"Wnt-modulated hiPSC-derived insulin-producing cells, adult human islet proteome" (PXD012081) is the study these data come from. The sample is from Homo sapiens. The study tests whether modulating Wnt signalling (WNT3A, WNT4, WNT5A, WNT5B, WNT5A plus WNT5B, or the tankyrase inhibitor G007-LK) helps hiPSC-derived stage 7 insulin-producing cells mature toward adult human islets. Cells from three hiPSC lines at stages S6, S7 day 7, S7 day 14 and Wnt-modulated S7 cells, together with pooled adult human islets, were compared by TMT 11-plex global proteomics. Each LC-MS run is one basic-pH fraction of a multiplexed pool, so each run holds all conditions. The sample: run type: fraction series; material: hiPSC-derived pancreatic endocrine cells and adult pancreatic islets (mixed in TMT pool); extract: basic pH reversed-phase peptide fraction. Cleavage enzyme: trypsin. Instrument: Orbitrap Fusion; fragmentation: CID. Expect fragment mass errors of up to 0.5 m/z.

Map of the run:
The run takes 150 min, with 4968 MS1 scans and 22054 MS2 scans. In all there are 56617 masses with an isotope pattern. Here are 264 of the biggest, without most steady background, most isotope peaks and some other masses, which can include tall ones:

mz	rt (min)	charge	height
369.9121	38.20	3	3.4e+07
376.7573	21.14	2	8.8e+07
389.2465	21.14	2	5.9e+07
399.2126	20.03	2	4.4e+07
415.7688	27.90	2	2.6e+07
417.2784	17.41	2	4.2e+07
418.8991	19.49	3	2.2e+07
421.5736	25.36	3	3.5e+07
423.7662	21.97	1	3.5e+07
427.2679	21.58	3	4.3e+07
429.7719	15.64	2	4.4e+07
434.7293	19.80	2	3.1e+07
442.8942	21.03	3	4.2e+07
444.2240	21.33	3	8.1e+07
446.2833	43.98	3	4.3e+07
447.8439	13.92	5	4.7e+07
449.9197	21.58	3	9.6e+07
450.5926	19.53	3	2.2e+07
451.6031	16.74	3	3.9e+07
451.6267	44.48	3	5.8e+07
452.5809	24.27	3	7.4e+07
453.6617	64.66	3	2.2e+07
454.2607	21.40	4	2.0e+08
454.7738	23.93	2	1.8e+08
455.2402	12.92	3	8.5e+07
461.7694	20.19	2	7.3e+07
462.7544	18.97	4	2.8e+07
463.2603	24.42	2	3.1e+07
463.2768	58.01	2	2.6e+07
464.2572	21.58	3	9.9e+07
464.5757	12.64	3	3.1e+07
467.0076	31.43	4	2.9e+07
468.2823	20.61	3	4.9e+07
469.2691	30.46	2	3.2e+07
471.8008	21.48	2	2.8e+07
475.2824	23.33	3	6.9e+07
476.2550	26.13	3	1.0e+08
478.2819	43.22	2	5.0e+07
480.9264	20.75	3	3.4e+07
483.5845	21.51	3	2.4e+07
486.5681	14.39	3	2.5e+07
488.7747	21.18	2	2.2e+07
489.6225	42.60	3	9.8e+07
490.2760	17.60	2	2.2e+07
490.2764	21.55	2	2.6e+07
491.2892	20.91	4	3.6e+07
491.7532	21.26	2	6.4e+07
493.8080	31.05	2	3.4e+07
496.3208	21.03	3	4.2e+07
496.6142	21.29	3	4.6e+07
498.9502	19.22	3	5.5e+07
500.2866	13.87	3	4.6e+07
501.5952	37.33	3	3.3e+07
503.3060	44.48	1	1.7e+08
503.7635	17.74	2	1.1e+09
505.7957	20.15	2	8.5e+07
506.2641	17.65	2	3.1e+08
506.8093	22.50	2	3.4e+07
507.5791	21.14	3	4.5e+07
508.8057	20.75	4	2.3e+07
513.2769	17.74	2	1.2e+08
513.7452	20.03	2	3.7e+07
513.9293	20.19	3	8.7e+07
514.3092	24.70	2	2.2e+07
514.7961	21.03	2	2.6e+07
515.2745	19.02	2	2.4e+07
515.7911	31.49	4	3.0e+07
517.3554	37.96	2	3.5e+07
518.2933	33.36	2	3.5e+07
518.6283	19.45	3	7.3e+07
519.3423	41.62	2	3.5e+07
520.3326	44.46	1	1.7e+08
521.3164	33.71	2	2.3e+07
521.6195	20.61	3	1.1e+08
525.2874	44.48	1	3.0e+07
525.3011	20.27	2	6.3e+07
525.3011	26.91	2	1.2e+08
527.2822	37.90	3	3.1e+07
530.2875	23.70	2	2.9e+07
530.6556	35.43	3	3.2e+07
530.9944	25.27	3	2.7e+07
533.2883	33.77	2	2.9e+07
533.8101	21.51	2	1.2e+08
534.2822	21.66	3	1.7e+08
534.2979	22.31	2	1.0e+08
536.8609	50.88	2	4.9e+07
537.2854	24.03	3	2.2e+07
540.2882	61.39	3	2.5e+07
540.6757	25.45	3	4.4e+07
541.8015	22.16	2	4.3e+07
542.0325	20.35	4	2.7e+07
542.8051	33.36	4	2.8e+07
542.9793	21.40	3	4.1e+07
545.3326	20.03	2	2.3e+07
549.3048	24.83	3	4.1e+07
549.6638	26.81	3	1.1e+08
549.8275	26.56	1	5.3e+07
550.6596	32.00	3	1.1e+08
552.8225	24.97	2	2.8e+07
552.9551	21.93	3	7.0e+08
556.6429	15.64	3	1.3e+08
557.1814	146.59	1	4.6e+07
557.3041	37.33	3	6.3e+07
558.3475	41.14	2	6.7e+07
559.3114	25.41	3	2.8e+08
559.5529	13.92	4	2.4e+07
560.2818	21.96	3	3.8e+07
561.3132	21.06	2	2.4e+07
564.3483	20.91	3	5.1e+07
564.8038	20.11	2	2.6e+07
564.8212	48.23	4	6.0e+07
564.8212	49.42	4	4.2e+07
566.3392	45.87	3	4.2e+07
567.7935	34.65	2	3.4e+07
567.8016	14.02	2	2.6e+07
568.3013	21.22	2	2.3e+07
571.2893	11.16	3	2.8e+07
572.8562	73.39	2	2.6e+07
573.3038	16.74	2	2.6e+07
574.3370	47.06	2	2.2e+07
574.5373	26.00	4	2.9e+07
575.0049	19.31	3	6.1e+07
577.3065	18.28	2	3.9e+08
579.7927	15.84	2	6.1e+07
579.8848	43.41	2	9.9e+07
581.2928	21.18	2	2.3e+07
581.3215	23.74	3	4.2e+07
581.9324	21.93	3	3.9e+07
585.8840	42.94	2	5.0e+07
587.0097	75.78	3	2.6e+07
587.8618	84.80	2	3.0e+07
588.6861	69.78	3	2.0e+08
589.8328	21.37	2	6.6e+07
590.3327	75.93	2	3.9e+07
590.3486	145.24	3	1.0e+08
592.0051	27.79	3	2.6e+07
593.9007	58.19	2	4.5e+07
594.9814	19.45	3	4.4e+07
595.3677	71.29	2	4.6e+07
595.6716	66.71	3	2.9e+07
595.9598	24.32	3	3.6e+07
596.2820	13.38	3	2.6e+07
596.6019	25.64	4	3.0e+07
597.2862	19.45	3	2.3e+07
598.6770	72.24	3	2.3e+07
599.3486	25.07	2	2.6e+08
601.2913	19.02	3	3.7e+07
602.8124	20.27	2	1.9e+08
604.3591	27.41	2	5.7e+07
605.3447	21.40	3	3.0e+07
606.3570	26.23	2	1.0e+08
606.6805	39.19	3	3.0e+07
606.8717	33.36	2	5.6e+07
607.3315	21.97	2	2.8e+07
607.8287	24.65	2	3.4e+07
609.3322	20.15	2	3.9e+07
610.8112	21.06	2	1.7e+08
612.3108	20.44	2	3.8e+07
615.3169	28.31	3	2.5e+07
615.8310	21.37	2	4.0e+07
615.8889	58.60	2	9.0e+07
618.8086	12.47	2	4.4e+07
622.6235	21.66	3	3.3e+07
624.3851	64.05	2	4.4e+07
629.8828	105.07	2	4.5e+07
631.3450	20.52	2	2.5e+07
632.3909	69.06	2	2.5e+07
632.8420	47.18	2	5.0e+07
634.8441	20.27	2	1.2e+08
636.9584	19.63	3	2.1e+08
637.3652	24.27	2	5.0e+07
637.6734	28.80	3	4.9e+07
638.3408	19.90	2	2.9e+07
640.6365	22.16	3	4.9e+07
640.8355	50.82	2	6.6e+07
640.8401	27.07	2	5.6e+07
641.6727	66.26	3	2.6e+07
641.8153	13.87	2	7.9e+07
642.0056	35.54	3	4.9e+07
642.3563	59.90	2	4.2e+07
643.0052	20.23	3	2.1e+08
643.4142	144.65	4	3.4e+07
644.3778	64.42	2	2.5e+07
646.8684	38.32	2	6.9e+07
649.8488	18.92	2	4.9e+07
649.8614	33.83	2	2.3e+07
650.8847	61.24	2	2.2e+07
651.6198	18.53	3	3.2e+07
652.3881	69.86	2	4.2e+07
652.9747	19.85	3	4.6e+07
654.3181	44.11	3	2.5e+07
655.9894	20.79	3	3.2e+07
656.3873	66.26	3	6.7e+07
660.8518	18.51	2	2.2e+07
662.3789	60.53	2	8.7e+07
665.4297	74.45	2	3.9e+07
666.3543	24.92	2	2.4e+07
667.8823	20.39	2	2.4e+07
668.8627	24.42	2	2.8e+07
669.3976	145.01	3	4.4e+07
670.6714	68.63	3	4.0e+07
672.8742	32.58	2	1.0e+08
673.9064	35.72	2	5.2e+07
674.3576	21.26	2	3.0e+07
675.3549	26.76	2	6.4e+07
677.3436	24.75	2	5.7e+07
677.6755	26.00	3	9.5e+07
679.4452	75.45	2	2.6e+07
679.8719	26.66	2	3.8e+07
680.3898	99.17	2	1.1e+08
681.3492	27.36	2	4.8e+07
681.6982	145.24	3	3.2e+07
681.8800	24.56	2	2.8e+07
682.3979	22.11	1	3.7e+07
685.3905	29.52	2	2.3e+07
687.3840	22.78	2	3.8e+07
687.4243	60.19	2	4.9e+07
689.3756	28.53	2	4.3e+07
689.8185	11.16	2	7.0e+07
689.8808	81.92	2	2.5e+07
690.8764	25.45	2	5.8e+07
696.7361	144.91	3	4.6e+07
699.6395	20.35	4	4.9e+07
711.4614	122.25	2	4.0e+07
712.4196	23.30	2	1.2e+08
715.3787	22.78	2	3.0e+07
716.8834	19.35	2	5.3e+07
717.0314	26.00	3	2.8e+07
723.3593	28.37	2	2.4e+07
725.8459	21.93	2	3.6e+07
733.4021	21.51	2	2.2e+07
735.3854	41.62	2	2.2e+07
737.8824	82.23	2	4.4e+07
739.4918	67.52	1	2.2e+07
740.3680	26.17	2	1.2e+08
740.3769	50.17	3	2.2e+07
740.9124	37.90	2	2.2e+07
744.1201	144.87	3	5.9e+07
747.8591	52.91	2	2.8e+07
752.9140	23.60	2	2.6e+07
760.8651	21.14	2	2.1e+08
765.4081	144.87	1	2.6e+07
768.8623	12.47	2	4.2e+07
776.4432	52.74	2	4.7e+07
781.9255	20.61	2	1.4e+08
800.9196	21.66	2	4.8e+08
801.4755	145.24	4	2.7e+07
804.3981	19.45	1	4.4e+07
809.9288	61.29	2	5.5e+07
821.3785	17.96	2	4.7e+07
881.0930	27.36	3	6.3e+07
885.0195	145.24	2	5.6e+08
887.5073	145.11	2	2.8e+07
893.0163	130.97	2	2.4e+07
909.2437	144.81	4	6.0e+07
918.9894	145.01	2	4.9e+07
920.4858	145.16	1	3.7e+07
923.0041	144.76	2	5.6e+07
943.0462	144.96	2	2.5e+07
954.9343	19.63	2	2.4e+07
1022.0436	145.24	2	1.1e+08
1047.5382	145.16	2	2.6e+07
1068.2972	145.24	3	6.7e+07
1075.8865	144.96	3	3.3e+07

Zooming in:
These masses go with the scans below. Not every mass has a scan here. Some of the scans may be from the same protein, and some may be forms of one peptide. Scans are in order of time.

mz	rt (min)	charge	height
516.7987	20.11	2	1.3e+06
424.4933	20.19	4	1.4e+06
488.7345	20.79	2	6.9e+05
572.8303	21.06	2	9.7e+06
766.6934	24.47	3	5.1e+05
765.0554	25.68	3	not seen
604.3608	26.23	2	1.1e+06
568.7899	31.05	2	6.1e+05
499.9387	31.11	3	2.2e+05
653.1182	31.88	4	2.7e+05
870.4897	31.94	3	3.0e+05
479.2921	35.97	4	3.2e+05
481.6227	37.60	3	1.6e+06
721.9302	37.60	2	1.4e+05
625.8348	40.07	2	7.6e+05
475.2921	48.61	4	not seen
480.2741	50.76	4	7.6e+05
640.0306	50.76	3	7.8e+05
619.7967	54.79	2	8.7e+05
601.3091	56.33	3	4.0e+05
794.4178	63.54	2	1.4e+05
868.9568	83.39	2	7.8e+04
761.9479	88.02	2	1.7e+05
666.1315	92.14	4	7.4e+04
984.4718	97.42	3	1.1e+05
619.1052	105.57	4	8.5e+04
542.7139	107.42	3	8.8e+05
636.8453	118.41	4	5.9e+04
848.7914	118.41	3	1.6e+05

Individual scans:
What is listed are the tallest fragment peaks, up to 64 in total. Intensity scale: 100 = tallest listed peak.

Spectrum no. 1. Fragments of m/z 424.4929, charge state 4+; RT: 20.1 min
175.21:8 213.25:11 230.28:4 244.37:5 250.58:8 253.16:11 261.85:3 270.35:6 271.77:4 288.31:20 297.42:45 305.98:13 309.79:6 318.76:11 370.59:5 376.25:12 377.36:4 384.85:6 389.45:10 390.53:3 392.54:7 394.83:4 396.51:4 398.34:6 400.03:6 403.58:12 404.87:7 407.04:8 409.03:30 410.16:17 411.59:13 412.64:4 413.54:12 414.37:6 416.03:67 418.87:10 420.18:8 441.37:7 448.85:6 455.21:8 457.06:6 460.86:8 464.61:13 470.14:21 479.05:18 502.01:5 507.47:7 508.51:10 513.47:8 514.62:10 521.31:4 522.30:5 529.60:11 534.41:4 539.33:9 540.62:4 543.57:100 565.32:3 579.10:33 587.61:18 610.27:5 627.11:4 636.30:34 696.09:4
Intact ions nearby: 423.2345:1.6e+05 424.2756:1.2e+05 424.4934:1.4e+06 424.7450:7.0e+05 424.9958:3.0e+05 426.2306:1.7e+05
Likeliest peptide: (tmt)-LRAPTSTEANHIR (prob. 99%)
Source protein: Nucleolar protein 14 (NOP14, P78316)
Annotation: 175.21 [y1], 288.31 [y2], 213.25 [y3 2+], 539.33 [y4], 610.27 [y5], 514.62 [y9 2+], 479.05 [b7 2+], 543.57 [b8 2+], 579.10 [b9 2+], 636.30 [b10 2+]

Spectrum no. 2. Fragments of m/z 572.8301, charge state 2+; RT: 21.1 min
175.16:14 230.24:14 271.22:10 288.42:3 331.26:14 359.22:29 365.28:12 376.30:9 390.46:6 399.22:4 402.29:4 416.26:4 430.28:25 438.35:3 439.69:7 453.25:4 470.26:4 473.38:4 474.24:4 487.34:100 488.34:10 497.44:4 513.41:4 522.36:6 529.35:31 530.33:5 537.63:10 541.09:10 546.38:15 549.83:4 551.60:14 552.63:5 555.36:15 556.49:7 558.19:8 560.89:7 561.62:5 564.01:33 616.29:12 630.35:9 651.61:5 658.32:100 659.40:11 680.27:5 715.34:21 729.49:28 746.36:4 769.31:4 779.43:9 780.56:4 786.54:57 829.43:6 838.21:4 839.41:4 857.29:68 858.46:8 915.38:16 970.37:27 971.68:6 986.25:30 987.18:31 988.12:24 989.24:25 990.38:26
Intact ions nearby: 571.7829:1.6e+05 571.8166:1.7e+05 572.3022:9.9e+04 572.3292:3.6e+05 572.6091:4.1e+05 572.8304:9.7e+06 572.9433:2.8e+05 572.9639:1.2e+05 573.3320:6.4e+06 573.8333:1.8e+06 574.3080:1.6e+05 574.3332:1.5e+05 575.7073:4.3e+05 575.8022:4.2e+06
Likeliest peptide: (tmt)-EQEVAALR (prob. 90%) / (tmt)-EQLEAGIR (prob. 5%)
Another sequence also explains some of the peaks.
Source protein: Leucine zipper putative tumor suppressor 3 (LZTS3, O60299)
Annotation (first sequence): 175.16 [y1], 430.28 [y4], 529.35 [y5], 658.32 [y6], 786.54 [y7], 487.34 [b2], 616.29 [b3], 715.34 [b4], 271.22 [y2-NH3], 470.26 [b2-NH3], 839.41 [b6-H2O], 331.26 [a1], 829.43 [a6], 359.22 [b1 or y3], 564.01 [p-H2O 2+], 488.34 [b2 M+1], 530.33 [y5 M+1], 659.40 [y6 M+1]

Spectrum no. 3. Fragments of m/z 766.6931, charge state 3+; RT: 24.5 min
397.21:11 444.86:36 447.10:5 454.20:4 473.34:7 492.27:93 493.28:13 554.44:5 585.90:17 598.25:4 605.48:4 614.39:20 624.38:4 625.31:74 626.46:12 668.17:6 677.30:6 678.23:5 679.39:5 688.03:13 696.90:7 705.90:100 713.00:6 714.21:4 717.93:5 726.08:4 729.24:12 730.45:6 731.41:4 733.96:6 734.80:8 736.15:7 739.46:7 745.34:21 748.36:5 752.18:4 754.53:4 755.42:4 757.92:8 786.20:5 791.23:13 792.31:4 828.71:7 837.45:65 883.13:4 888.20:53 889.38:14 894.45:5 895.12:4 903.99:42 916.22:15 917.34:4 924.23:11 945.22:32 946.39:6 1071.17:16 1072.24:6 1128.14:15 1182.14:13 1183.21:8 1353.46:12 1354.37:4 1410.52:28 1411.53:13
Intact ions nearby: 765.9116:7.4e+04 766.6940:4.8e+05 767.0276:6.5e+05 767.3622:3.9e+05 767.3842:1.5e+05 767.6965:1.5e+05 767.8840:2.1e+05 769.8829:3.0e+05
Likeliest peptide: (tmt)-GPP(ox)GAP(ox)GEM(ox)GPQGPP(ox)GEP(ox)GFR (prob. 65%)
Source protein: Collagen alpha-2(IV) chain (COL4A2, P08572), if the peptide is right
Annotation: 492.27 [y4], 791.23 [y7], 888.20 [y8], 444.86 [y8 2+], 945.22 [y9], 585.90 [y11 2+], 614.39 [y12 2+], 688.03 [y13 2+], 752.18 [y14 2+], 837.45 [y16 2+], 625.31 [b5], 924.23 [b8], 1071.17 [b9], 1128.14 [b10], 1353.46 [b12], 677.30 [b12 2+], 1410.52 [b13], 705.90 [b13 2+], 903.99 [b17 2+], 668.17 [b12-H2O 2+], 745.34 [b14-H2O 2+], 493.28 [y4 M+1], 626.46 [b5 M+1], 792.31 [y7 M+1], 889.38 [y8 M+1], 946.39 [y9 M+1], 1072.24 [b9 M+1], 1354.37 [b12 M+1], 1411.53 [b13 M+1]

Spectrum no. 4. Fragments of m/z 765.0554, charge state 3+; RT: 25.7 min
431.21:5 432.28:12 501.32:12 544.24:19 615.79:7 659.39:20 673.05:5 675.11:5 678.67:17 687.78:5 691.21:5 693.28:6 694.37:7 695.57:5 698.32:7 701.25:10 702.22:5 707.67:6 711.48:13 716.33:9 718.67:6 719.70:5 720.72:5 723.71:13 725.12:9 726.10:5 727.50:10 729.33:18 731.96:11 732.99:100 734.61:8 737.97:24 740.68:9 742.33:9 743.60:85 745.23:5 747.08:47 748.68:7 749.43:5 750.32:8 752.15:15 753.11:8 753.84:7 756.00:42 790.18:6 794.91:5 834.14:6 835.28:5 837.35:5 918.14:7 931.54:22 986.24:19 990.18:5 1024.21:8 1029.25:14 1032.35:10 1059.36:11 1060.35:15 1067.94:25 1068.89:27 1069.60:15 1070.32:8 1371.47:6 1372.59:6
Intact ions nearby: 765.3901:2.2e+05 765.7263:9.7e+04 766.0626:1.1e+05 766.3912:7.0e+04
Likeliest peptide: (tmt)-SDLNMQQQEEEEK(tmt)AR (prob. 99%)
Source protein: Bridge-like lipid transfer protein family member 2 (BLTP2, Q14667)
Annotation: 431.21 [y5 2+], 931.54 [y13 2+], 432.28 [b2], 659.39 [b4], 1060.35 [b14 2+], 743.60 [y10-H2O 2+]

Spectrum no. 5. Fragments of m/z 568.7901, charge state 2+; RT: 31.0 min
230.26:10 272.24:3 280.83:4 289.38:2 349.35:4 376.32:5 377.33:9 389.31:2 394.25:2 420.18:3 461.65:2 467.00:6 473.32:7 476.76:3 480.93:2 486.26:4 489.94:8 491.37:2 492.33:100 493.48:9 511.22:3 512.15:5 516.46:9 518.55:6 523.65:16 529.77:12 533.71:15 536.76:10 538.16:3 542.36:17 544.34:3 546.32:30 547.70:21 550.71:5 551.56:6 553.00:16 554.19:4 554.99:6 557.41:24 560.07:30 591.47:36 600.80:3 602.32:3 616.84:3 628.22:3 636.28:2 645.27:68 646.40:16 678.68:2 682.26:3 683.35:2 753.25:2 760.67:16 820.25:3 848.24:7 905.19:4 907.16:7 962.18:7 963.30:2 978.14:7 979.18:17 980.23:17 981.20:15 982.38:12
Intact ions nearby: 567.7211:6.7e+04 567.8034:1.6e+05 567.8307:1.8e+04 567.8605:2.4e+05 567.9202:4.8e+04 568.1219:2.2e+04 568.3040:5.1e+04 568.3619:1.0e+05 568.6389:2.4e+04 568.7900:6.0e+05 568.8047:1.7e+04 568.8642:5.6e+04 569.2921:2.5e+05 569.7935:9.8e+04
Likeliest peptide: (tmt)-FDVPC(cam)GGR (prob. 99%)
Source protein: Collagen alpha-2(IV) chain (COL4A2, P08572)
Annotation: 289.38 [y3], 546.32 [y5], 645.27 [y6], 377.33 [b1], 492.33 [b2], 591.47 [b3], 272.24 [y3-NH3], 349.35 [a1], 560.07 [p-H2O 2+], 493.48 [b2 M+1], 646.40 [y6 M+1]

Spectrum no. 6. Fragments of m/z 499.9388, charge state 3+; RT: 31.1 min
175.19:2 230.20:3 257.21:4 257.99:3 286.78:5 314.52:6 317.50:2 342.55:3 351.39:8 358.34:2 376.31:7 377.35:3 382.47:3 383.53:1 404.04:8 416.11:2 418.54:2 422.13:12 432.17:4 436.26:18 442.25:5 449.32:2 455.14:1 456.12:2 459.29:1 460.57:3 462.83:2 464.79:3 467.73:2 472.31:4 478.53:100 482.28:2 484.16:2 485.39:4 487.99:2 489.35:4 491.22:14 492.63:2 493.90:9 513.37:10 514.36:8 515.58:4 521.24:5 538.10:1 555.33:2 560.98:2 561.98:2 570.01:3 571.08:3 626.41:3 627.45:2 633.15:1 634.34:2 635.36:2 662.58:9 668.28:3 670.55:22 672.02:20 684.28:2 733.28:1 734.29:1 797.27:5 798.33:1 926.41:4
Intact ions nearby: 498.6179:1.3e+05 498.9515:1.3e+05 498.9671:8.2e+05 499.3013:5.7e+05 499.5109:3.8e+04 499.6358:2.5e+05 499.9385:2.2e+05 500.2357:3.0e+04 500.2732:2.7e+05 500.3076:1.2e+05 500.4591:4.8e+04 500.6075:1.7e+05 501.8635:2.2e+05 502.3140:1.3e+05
Likeliest peptide: (tmt)-QYFEEIQRR (prob. 99%)
Source protein: Nuclear receptor coactivator 5 (NCOA5, Q9HCD5)
Annotation: 286.78 [y4 2+], 351.39 [y5 2+], 489.35 [y7 2+], 521.24 [b2], 668.28 [b3], 797.27 [b4], 926.41 [b5], 662.58 [b8 2+], 442.25 [y3-NH3], 493.90 [p-H2O 3+], 798.33 [b4 M+1]

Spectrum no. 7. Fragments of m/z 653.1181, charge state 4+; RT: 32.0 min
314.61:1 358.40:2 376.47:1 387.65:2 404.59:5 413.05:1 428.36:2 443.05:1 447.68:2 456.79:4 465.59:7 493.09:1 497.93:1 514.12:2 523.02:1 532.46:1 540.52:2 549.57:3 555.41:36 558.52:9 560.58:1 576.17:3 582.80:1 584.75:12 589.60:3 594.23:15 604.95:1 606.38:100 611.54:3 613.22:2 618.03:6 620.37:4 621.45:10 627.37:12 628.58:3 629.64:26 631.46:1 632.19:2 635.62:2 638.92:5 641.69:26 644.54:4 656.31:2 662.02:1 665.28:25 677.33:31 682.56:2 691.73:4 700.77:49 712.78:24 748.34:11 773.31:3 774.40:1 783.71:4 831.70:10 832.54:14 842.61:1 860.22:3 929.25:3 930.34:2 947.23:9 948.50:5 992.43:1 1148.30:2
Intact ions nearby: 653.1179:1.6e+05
Likeliest peptide: (tmt)-QSSGPSSSPAAAAAPEK(tmt)PGPK(tmt) (prob. 99%)
Source protein: CAP-Gly domain-containing linker protein 2 (CLIP2, Q9UDT6)
Annotation: 627.37 [y4], 606.38 [y7 2+], 641.69 [y8 2+], 677.33 [y9 2+], 712.78 [y10 2+], 748.34 [y11 2+], 783.71 [y12 2+], 831.70 [y13 2+], 555.41 [y13 3+], 773.31 [b6], 947.23 [b8], 558.52 [b10 2+], 594.23 [b11 2+], 629.64 [b12 2+], 665.28 [b13 2+], 700.77 [b14 2+], 584.75 [b11-H2O 2+], 620.37 [b12-H2O 2+], 774.40 [b6 M+1]

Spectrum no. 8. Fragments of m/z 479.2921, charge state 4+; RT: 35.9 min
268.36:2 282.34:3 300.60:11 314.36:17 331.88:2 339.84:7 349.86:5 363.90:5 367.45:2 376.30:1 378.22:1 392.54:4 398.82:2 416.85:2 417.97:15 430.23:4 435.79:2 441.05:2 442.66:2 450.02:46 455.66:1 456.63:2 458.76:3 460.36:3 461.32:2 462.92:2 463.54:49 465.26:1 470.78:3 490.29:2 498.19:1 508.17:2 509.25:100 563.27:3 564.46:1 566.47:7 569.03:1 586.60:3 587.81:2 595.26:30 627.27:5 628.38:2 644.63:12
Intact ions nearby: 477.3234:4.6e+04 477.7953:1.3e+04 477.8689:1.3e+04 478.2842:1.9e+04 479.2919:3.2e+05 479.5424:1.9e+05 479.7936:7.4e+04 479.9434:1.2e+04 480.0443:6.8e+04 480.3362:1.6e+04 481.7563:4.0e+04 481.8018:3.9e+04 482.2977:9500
Likeliest peptide: (tmt)-M(ox)LHVGDPSVK(tmt)K(tmt) (prob. 99%)
Source protein: Plakophilin-2 (PKP2, Q99959)
Annotation: 460.36 [y4 2+], 509.25 [y5 2+], 566.47 [y6 2+], 595.26 [y7 2+], 644.63 [y8 2+], 627.27 [b3], 314.36 [b3 2+], 363.90 [b4 2+], 450.02 [b6 2+], 628.38 [b3 M+1]

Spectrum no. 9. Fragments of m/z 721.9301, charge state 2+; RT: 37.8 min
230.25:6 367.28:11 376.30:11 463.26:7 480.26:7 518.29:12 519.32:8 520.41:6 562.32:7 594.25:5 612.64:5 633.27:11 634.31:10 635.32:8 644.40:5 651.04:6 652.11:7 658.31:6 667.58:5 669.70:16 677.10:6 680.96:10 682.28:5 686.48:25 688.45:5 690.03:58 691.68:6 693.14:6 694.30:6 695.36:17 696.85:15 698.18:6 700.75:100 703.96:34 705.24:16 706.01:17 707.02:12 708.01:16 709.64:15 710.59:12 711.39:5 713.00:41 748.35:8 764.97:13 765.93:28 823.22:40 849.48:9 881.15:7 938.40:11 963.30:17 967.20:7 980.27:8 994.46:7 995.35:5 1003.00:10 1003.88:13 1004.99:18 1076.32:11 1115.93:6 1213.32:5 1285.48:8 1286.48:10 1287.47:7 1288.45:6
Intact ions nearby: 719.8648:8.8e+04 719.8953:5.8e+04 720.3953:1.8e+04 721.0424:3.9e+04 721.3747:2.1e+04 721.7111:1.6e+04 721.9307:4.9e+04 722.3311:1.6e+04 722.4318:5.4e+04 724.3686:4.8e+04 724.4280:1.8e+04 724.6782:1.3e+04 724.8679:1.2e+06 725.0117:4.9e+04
Likeliest peptide: (tmt)-HINTWVSK(tmt) (prob. 99%)
Source protein: Serpin B9 (SERPINB9, P50453)
Annotation: 376.30 [y1], 463.26 [y2], 562.32 [y3], 748.35 [y4], 849.48 [y5], 367.28 [b1], 480.26 [b2], 594.25 [b3], 695.36 [b4], 980.27 [b6], 963.30 [y6 or b6-NH3], 713.00 [p-H2O 2+]

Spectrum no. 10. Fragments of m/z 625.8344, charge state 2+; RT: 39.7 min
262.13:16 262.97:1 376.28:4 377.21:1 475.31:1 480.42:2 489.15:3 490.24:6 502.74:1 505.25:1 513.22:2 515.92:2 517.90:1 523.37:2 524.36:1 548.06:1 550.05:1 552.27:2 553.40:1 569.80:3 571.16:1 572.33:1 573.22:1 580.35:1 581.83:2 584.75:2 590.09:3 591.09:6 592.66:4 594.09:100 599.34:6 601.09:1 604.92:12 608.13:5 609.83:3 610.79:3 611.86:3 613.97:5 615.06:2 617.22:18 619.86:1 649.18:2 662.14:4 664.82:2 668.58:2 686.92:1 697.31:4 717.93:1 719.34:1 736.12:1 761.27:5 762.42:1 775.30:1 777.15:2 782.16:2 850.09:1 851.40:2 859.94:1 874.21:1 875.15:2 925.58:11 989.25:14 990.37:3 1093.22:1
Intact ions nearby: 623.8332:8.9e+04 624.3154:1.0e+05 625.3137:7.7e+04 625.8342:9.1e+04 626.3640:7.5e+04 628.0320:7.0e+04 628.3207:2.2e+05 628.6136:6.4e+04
Likeliest peptide: (tmt)-M(ox)VGLDIDSR (prob. 99%)
Source protein: 7SK snRNA methylphosphate capping enzyme (MEPCE, Q7L2J0)
Annotation: 262.13 [y2], 490.24 [y4], 604.92 [y5], 761.27 [b5], 989.25 [b7], 762.42 [b5 M+1], 990.37 [b7 M+1]

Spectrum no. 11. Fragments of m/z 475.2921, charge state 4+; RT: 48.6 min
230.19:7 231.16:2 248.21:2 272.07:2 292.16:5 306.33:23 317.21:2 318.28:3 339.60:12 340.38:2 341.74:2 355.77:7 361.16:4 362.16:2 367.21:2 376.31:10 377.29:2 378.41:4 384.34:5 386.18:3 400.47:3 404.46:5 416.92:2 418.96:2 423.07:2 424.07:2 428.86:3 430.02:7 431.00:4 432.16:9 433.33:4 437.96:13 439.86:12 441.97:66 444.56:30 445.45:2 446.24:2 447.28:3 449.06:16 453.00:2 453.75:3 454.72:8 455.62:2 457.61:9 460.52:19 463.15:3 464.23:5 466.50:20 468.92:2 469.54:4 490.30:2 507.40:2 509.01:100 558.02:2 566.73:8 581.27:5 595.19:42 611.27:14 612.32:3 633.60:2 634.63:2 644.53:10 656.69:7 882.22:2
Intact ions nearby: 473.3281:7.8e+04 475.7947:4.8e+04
Relative to scan 8, this peptide measures about 16.00 Da lighter. Recurring here: scan 8's y4 2+, y5 2+, y7 2+ and y8 2+. Moved by the same mass, divided by the ion's charge: that scan's b3 to 611.27, b3 2+ to 306.33, b6 2+ to 441.97.
Likeliest peptide: (tmt)-MLHVGDPSVK(tmt)K(tmt) (prob. 99%)
Source protein: Plakophilin-2 (PKP2, Q99959)
Annotation: 376.31 [y1], 460.52 [y4 2+], 509.01 [y5 2+], 339.60 [y5 3+], 595.19 [y7 2+], 644.53 [y8 2+], 361.16 [b1], 611.27 [b3], 306.33 [b3 2+], 384.34 [b5 2+], 441.97 [b6 2+], 490.30 [b7 2+], 446.24 [a2], 377.29 [y1 M+1], 612.32 [b3 M+1]

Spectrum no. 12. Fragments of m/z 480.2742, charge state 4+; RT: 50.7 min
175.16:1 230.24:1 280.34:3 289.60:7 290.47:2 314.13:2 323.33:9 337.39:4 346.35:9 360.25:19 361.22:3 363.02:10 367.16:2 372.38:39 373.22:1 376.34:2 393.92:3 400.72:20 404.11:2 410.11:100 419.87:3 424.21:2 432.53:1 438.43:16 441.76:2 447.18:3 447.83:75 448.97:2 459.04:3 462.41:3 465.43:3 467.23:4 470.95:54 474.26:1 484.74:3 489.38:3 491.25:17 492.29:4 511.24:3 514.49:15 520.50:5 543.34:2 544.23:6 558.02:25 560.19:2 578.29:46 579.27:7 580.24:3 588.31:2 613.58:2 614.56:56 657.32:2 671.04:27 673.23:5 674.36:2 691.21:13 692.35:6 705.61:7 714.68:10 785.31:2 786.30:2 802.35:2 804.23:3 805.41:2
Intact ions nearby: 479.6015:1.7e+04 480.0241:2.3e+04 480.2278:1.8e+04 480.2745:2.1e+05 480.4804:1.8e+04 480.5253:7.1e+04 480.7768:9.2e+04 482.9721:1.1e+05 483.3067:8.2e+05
Likeliest peptide: (tmt)-HNK(tmt)EFLLSMANR (prob. 99%)
Source protein: Peptidyl-prolyl cis-trans isomerase G (PPIG, Q13427)
Annotation: 360.25 [y3], 491.25 [y4], 578.29 [y5], 346.35 [y6 2+], 367.16 [b1], 419.87 [b3 2+], 558.02 [b5 2+], 614.56 [b6 2+], 410.11 [b6 3+], 671.04 [b7 2+], 447.83 [b7 3+], 714.68 [b8 2+], 361.22 [y3 M+1], 492.29 [y4 M+1], 579.27 [y5 M+1]

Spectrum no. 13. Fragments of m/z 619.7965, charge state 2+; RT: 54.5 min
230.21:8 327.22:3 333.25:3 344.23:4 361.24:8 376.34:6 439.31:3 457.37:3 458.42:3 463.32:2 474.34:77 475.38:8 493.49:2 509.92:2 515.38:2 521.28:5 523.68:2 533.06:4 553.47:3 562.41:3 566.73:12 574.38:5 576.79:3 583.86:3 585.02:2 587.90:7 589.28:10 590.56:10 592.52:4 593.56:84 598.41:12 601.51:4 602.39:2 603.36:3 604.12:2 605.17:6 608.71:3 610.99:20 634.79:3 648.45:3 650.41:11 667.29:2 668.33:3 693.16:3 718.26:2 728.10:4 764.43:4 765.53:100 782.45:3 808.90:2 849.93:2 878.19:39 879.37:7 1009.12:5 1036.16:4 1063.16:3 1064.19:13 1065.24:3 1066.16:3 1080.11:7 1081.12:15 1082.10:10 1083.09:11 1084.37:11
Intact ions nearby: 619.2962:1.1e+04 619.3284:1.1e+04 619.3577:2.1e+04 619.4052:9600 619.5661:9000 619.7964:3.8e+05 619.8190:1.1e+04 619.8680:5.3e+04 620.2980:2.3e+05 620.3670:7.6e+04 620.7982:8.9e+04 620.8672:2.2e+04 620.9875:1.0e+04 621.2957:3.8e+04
Likeliest peptide: (tmt)-MC(cam)EDLWR (prob. 99%)
Source protein: UDP-glucose 4-epimerase (GALE, Q14376)
Annotation: 474.34 [y3], 589.28 [y4], 718.26 [y5], 878.19 [y6], 521.28 [b2], 650.41 [b3], 765.53 [b4], 344.23 [y2-NH3], 457.37 [y3-NH3], 333.25 [a1], 610.99 [p-H2O 2+], 475.38 [y3 M+1], 879.37 [y6 M+1]

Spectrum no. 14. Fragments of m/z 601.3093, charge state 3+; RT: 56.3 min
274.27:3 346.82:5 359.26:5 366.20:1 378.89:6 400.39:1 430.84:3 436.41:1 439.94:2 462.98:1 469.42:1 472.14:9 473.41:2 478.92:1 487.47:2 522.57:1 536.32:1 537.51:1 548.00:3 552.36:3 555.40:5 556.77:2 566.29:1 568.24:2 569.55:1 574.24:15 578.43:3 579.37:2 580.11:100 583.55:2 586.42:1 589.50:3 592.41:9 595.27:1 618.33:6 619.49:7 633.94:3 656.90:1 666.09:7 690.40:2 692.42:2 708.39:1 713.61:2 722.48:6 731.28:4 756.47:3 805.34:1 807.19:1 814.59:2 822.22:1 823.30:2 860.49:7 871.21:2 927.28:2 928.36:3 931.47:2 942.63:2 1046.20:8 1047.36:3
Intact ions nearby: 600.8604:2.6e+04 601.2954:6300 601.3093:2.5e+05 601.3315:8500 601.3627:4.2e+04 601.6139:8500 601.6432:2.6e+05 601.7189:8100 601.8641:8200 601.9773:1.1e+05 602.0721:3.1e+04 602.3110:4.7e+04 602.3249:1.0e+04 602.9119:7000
Likeliest peptide: (tmt)-AVSMLEADHM(ox)LPSR (prob. 99%)
Source protein: Plakophilin-2 (PKP2, Q99959)
Annotation: 359.26 [y3], 619.49 [y5], 756.47 [y6], 378.89 [y6 2+], 618.33 [b4], 731.28 [b5], 860.49 [b6], 931.47 [b7], 592.41 [b9 2+], 666.09 [b10 2+], 722.48 [b11 2+], 472.14 [y4 or y8 2+]

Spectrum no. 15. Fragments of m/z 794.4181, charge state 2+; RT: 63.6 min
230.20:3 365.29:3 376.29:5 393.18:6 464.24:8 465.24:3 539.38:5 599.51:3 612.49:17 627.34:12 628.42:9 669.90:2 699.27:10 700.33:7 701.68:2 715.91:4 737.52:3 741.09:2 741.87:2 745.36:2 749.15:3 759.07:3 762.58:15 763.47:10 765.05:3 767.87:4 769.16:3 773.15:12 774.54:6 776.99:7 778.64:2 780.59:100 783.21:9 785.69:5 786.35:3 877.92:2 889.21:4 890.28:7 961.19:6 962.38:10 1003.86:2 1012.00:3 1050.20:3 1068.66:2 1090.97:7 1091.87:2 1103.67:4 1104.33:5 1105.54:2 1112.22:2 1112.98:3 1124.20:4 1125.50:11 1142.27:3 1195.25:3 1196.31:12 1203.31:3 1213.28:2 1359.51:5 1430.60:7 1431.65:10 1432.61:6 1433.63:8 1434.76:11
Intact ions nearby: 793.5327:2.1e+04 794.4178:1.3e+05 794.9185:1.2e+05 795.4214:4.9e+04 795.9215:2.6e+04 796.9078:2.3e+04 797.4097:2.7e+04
Likeliest peptide: (tmt)-YAYYVC(cam)YK(tmt) (prob. 90%)
Source protein: E3 ubiquitin-protein ligase MYCBP2 (MYCBP2, O75592)
Annotation: 376.29 [y1], 539.38 [y2], 699.27 [y3], 393.18 [b1], 464.24 [b2], 627.34 [b3], 365.29 [a1], 465.24 [b2 M+1]

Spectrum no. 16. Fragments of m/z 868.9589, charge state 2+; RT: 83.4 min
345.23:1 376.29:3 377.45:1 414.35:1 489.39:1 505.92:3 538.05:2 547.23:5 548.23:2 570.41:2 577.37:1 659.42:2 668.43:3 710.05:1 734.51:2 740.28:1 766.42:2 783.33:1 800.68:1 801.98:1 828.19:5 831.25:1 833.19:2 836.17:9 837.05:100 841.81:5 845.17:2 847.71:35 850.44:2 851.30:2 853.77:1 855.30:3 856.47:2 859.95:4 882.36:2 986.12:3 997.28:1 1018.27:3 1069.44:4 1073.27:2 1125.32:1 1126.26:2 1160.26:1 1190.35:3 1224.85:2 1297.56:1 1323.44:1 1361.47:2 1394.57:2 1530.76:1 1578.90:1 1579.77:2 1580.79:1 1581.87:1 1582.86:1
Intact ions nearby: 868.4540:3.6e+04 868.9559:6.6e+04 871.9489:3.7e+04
Likeliest peptide: (tmt)-IAYYDVDYEK(tmt) (prob. 99%)
Source protein: Protein disulfide-isomerase A3 (PDIA3, P30101)
Annotation: 376.29 [y1], 668.43 [y3], 855.30 [b5], 1069.44 [b7], 1361.47 [b9], 859.95 [p-H2O 2+], 377.45 [y1 M+1], 856.47 [b5 M+1]

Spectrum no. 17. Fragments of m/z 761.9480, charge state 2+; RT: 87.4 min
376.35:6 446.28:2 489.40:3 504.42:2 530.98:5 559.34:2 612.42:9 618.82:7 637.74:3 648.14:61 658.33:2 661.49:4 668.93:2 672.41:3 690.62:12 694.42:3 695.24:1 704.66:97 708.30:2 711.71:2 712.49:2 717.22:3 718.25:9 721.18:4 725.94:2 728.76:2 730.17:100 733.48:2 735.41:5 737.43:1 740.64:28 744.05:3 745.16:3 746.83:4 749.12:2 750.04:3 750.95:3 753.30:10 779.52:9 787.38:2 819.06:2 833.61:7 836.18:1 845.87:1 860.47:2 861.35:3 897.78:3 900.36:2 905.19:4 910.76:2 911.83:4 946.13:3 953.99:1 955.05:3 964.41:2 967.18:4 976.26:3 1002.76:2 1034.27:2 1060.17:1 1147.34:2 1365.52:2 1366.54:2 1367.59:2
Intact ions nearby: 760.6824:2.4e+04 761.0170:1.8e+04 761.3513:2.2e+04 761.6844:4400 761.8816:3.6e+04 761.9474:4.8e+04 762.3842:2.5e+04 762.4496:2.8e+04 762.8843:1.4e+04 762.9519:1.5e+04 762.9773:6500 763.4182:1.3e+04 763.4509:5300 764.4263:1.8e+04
Likeliest peptide: (tmt)-SEILM(ox)SLQK(tmt) (prob. 90%) / (tmt)-LESLM(ox)QSLK(tmt) (prob. 5%)
Another sequence also explains some of the peaks.
Source protein: HEAT repeat-containing protein 5B (HEATR5B, Q9P2D3)
Annotation (first sequence): 376.35 [y1], 704.66 [y4], 559.34 [b3], 672.41 [b4], 833.61 [y5-H2O]

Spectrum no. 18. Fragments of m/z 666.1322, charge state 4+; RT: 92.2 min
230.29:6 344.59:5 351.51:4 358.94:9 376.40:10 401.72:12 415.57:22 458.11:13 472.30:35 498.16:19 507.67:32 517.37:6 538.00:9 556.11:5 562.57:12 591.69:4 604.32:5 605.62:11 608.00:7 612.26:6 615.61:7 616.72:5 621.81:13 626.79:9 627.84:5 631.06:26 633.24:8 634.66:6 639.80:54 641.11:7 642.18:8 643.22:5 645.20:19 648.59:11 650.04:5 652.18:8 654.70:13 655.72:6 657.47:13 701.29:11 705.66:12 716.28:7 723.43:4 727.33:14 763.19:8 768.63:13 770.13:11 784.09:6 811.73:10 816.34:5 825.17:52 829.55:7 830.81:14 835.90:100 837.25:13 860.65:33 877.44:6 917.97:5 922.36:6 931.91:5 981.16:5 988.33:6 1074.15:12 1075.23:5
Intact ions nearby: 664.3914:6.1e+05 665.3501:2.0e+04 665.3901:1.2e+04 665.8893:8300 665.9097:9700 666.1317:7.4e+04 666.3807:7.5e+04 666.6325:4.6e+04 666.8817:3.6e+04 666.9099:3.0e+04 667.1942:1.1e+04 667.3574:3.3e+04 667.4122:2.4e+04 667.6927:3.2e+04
Likeliest peptide: (tmt)-EK(tmt)LIAPVAEEEATVPNNK(tmt) with a sodium ion in place of a proton (+21.982 Da); the site is not settled (prob. 90%)
Source protein: L-lactate dehydrogenase B chain (LDHB, P07195)
Annotation: 376.40 [y1], 604.32 [y3], 701.29 [y4], 562.57 [y8 2+], 626.79 [y9 2+], 727.33 [y11 2+], 825.17 [y13 2+], 860.65 [y14 2+], 768.63 [y17 3+], 716.28 [b2], 358.94 [b2 2+], 829.55 [b3], 415.57 [b3 2+], 507.67 [b5 2+], 556.11 [b6 2+], 605.62 [b7 2+], 641.11 [b8 2+], 705.66 [b9 2+], 770.13 [b10 2+], 981.16 [b14 2+], 472.30 [y2-H2O or b4 2+]

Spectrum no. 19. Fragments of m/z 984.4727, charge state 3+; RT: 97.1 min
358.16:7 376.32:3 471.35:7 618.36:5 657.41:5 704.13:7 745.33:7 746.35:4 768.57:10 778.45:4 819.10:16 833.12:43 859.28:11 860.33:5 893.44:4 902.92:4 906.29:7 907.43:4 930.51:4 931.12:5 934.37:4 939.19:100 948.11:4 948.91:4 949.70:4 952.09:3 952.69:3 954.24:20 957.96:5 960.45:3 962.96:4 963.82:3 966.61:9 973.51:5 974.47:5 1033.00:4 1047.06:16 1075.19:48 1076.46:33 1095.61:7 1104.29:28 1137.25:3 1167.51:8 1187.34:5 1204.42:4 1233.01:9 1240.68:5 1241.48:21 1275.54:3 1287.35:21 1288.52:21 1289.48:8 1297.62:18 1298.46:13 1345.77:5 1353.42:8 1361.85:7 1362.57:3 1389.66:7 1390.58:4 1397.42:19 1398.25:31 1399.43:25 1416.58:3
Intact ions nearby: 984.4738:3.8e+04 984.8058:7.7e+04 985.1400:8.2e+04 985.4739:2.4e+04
Likeliest peptide: (tmt)-QIFC(cam)QAC(cam)LREEPDSENPC(cam)LISR (prob. 99%)
Source protein: E3 ubiquitin-protein ligase UBR1 (UBR1, Q8IWV7)
Annotation: 745.33 [y6], 859.28 [y7], 1075.19 [y9], 1287.35 [y11], 1416.58 [y12], 1167.51 [y19 2+], 1241.48 [y20 2+], 1297.62 [y21 2+], 618.36 [b3], 906.29 [b5], 1137.25 [b7], 768.57 [b10 2+], 833.12 [b11 2+], 939.19 [b13 2+], 1047.06 [b15 2+], 1104.29 [b16 2+], 1233.01 [b18 2+], 746.35 [y6 M+1], 860.33 [y7 M+1], 907.43 [b5 M+1], 1288.52 [y11 M+1]

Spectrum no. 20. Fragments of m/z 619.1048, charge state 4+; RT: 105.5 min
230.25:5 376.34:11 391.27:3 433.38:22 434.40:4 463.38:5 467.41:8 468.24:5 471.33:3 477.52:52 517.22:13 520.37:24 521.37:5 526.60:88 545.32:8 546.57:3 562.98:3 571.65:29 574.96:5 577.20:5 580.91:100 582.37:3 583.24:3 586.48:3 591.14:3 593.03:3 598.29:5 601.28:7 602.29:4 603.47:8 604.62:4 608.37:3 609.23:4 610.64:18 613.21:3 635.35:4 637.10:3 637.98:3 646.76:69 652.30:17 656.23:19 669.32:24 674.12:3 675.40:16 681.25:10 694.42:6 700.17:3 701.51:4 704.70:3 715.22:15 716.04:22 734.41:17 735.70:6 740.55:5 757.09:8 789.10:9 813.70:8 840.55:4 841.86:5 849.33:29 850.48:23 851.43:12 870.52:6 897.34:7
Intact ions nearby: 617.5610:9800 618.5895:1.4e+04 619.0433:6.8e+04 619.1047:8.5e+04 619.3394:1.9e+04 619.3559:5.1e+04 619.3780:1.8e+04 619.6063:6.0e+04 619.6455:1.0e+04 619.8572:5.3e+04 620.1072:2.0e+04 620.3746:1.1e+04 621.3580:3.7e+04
Likeliest peptide: (tmt)-LRAPPNATLEHFYLTSGK(tmt) (prob. 99%)
Source protein: Ceramide synthase 2 (CERS2, Q96G23)
Annotation: 376.34 [y1], 433.38 [y2], 520.37 [y3], 734.41 [y5], 656.23 [y9 2+], 646.76 [b10 2+], 477.52 [b11 3+], 789.10 [b12 2+], 526.60 [b12 3+], 870.52 [b13 2+], 580.91 [b13 3+], 652.30 [b15 3+], 681.25 [b16 3+], 603.47 [y4-H2O or y14 3+], 434.40 [y2 M+1], 521.37 [y3 M+1]

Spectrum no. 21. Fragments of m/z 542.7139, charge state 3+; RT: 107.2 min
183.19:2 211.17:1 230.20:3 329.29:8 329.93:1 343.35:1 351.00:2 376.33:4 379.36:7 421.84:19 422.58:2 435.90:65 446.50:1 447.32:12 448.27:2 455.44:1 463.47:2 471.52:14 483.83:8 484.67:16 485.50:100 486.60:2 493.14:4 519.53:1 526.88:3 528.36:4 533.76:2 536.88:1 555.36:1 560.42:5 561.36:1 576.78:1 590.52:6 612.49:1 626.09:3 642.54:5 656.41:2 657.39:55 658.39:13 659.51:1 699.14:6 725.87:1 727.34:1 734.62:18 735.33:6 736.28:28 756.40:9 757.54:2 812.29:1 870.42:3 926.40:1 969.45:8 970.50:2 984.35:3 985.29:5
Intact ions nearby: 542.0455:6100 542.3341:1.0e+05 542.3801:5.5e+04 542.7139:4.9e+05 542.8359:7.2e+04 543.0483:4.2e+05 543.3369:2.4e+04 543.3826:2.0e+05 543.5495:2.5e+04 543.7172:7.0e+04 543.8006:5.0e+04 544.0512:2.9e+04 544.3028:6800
Likeliest peptide: (tmt)-LK(tmt)GIVPLAK(tmt) (prob. 99%)
Source protein: Protein disulfide-isomerase A3 (PDIA3, P30101)
Annotation: 376.33 [y1], 447.32 [y2], 560.42 [y3], 657.39 [y4], 329.29 [y4 2+], 756.40 [y5], 642.54 [y8 2+], 351.00 [b2 2+], 870.42 [b4], 969.45 [b5], 485.50 [b5 2+], 533.76 [b6 2+], 590.52 [b7 2+], 626.09 [b8 2+], 448.27 [y2 M+1], 561.36 [y3 M+1], 658.39 [y4 M+1], 970.50 [b5 M+1]

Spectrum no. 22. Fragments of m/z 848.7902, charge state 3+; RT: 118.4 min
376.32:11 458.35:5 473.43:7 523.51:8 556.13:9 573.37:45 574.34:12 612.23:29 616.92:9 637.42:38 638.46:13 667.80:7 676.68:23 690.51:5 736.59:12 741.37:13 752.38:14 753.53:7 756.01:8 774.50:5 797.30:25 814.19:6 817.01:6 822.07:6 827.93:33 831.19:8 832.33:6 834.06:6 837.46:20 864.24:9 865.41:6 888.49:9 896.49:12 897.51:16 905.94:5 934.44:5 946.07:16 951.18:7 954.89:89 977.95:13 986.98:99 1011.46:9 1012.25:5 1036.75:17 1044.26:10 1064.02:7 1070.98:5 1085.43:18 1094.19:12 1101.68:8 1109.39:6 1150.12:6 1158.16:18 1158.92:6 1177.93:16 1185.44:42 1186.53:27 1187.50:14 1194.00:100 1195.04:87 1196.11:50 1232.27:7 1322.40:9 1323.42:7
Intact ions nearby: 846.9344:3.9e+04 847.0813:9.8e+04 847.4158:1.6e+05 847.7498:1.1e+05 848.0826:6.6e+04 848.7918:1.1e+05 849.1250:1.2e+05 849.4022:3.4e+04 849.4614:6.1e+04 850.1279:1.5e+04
Likeliest peptide: (tmt)-NNDYQSIEELK(tmt)DNFK(tmt) (prob. 99%)
Source protein: Bromodomain-containing protein 7 (BRD7, Q9NPI1)
Annotation: 376.32 [y1], 523.51 [y2], 637.42 [y3], 752.38 [y4], 612.23 [y6 2+], 676.68 [y7 2+], 741.37 [y8 2+], 986.98 [y12 2+], 1044.26 [y13 2+], 458.35 [b2], 573.37 [b3], 736.59 [b4], 954.89 [b12 2+], 1011.46 [b13 2+], 1085.43 [b14 2+], 934.44 [b6-NH3], 574.34 [b3 M+1], 638.46 [y3 M+1], 753.53 [y4 M+1]

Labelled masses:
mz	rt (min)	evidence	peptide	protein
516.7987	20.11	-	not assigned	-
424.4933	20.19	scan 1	(tmt)-LRAPTSTEANHIR	NOP14
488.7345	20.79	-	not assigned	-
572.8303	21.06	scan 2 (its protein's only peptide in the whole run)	(tmt)-EQEVAALR	LZTS3 (rests on one peptide)
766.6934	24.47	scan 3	(tmt)-GPP(ox)GAP(ox)GEM(ox)GPQGPP(ox)GEP(ox)GFR (uncertain)	COL4A2, if the peptide is right
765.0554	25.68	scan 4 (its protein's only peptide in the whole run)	(tmt)-SDLNMQQQEEEEK(tmt)AR	BLTP2 (rests on one peptide)
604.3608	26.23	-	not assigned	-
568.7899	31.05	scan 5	(tmt)-FDVPC(cam)GGR	COL4A2
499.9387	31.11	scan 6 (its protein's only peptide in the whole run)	(tmt)-QYFEEIQRR	NCOA5 (rests on one peptide)
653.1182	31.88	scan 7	(tmt)-QSSGPSSSPAAAAAPEK(tmt)PGPK(tmt)	CLIP2
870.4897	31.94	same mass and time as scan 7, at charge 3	(tmt)-QSSGPSSSPAAAAAPEK(tmt)PGPK(tmt)	CLIP2
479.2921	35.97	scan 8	(tmt)-M(ox)LHVGDPSVK(tmt)K(tmt)	PKP2
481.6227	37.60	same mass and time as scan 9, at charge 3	(tmt)-HINTWVSK(tmt)	SERPINB9
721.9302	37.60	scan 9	(tmt)-HINTWVSK(tmt)	SERPINB9
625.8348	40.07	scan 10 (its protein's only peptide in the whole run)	(tmt)-M(ox)VGLDIDSR	MEPCE (rests on one peptide)
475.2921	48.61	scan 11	(tmt)-MLHVGDPSVK(tmt)K(tmt)	PKP2
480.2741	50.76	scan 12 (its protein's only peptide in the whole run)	(tmt)-HNK(tmt)EFLLSMANR	PPIG (rests on one peptide)
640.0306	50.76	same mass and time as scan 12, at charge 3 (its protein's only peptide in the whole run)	(tmt)-HNK(tmt)EFLLSMANR	PPIG (rests on one peptide)
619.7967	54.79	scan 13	(tmt)-MC(cam)EDLWR	GALE
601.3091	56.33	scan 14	(tmt)-AVSMLEADHM(ox)LPSR	PKP2
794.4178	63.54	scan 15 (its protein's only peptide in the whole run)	(tmt)-YAYYVC(cam)YK(tmt)	MYCBP2 (rests on one peptide)
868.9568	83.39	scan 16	(tmt)-IAYYDVDYEK(tmt)	PDIA3
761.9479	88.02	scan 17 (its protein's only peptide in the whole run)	(tmt)-SEILM(ox)SLQK(tmt)	HEATR5B (rests on one peptide)
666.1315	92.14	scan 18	(tmt)-EK(tmt)LIAPVAEEEATVPNNK(tmt) plus a sodium ion in place of a proton (+21.982 Da), site not determined	LDHB
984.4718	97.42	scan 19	(tmt)-QIFC(cam)QAC(cam)LREEPDSENPC(cam)LISR	UBR1
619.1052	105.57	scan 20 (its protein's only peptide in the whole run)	(tmt)-LRAPPNATLEHFYLTSGK(tmt)	CERS2 (rests on one peptide)
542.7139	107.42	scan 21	(tmt)-LK(tmt)GIVPLAK(tmt)	PDIA3
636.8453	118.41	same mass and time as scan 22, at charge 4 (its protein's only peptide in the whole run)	(tmt)-NNDYQSIEELK(tmt)DNFK(tmt)	BRD7 (rests on one peptide)
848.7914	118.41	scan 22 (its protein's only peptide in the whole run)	(tmt)-NNDYQSIEELK(tmt)DNFK(tmt)	BRD7 (rests on one peptide)

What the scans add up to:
- Scans 8, 11 and 14: 2 peptides of Plakophilin-2 (PKP2, Q99959). These scans cover residues 356-369 and 737-747 of its 881 residues.
- Scans 16 and 21: 2 peptides of Protein disulfide-isomerase A3 (PDIA3, P30101). These scans cover residues 74-82 and 262-271 of its 505 residues.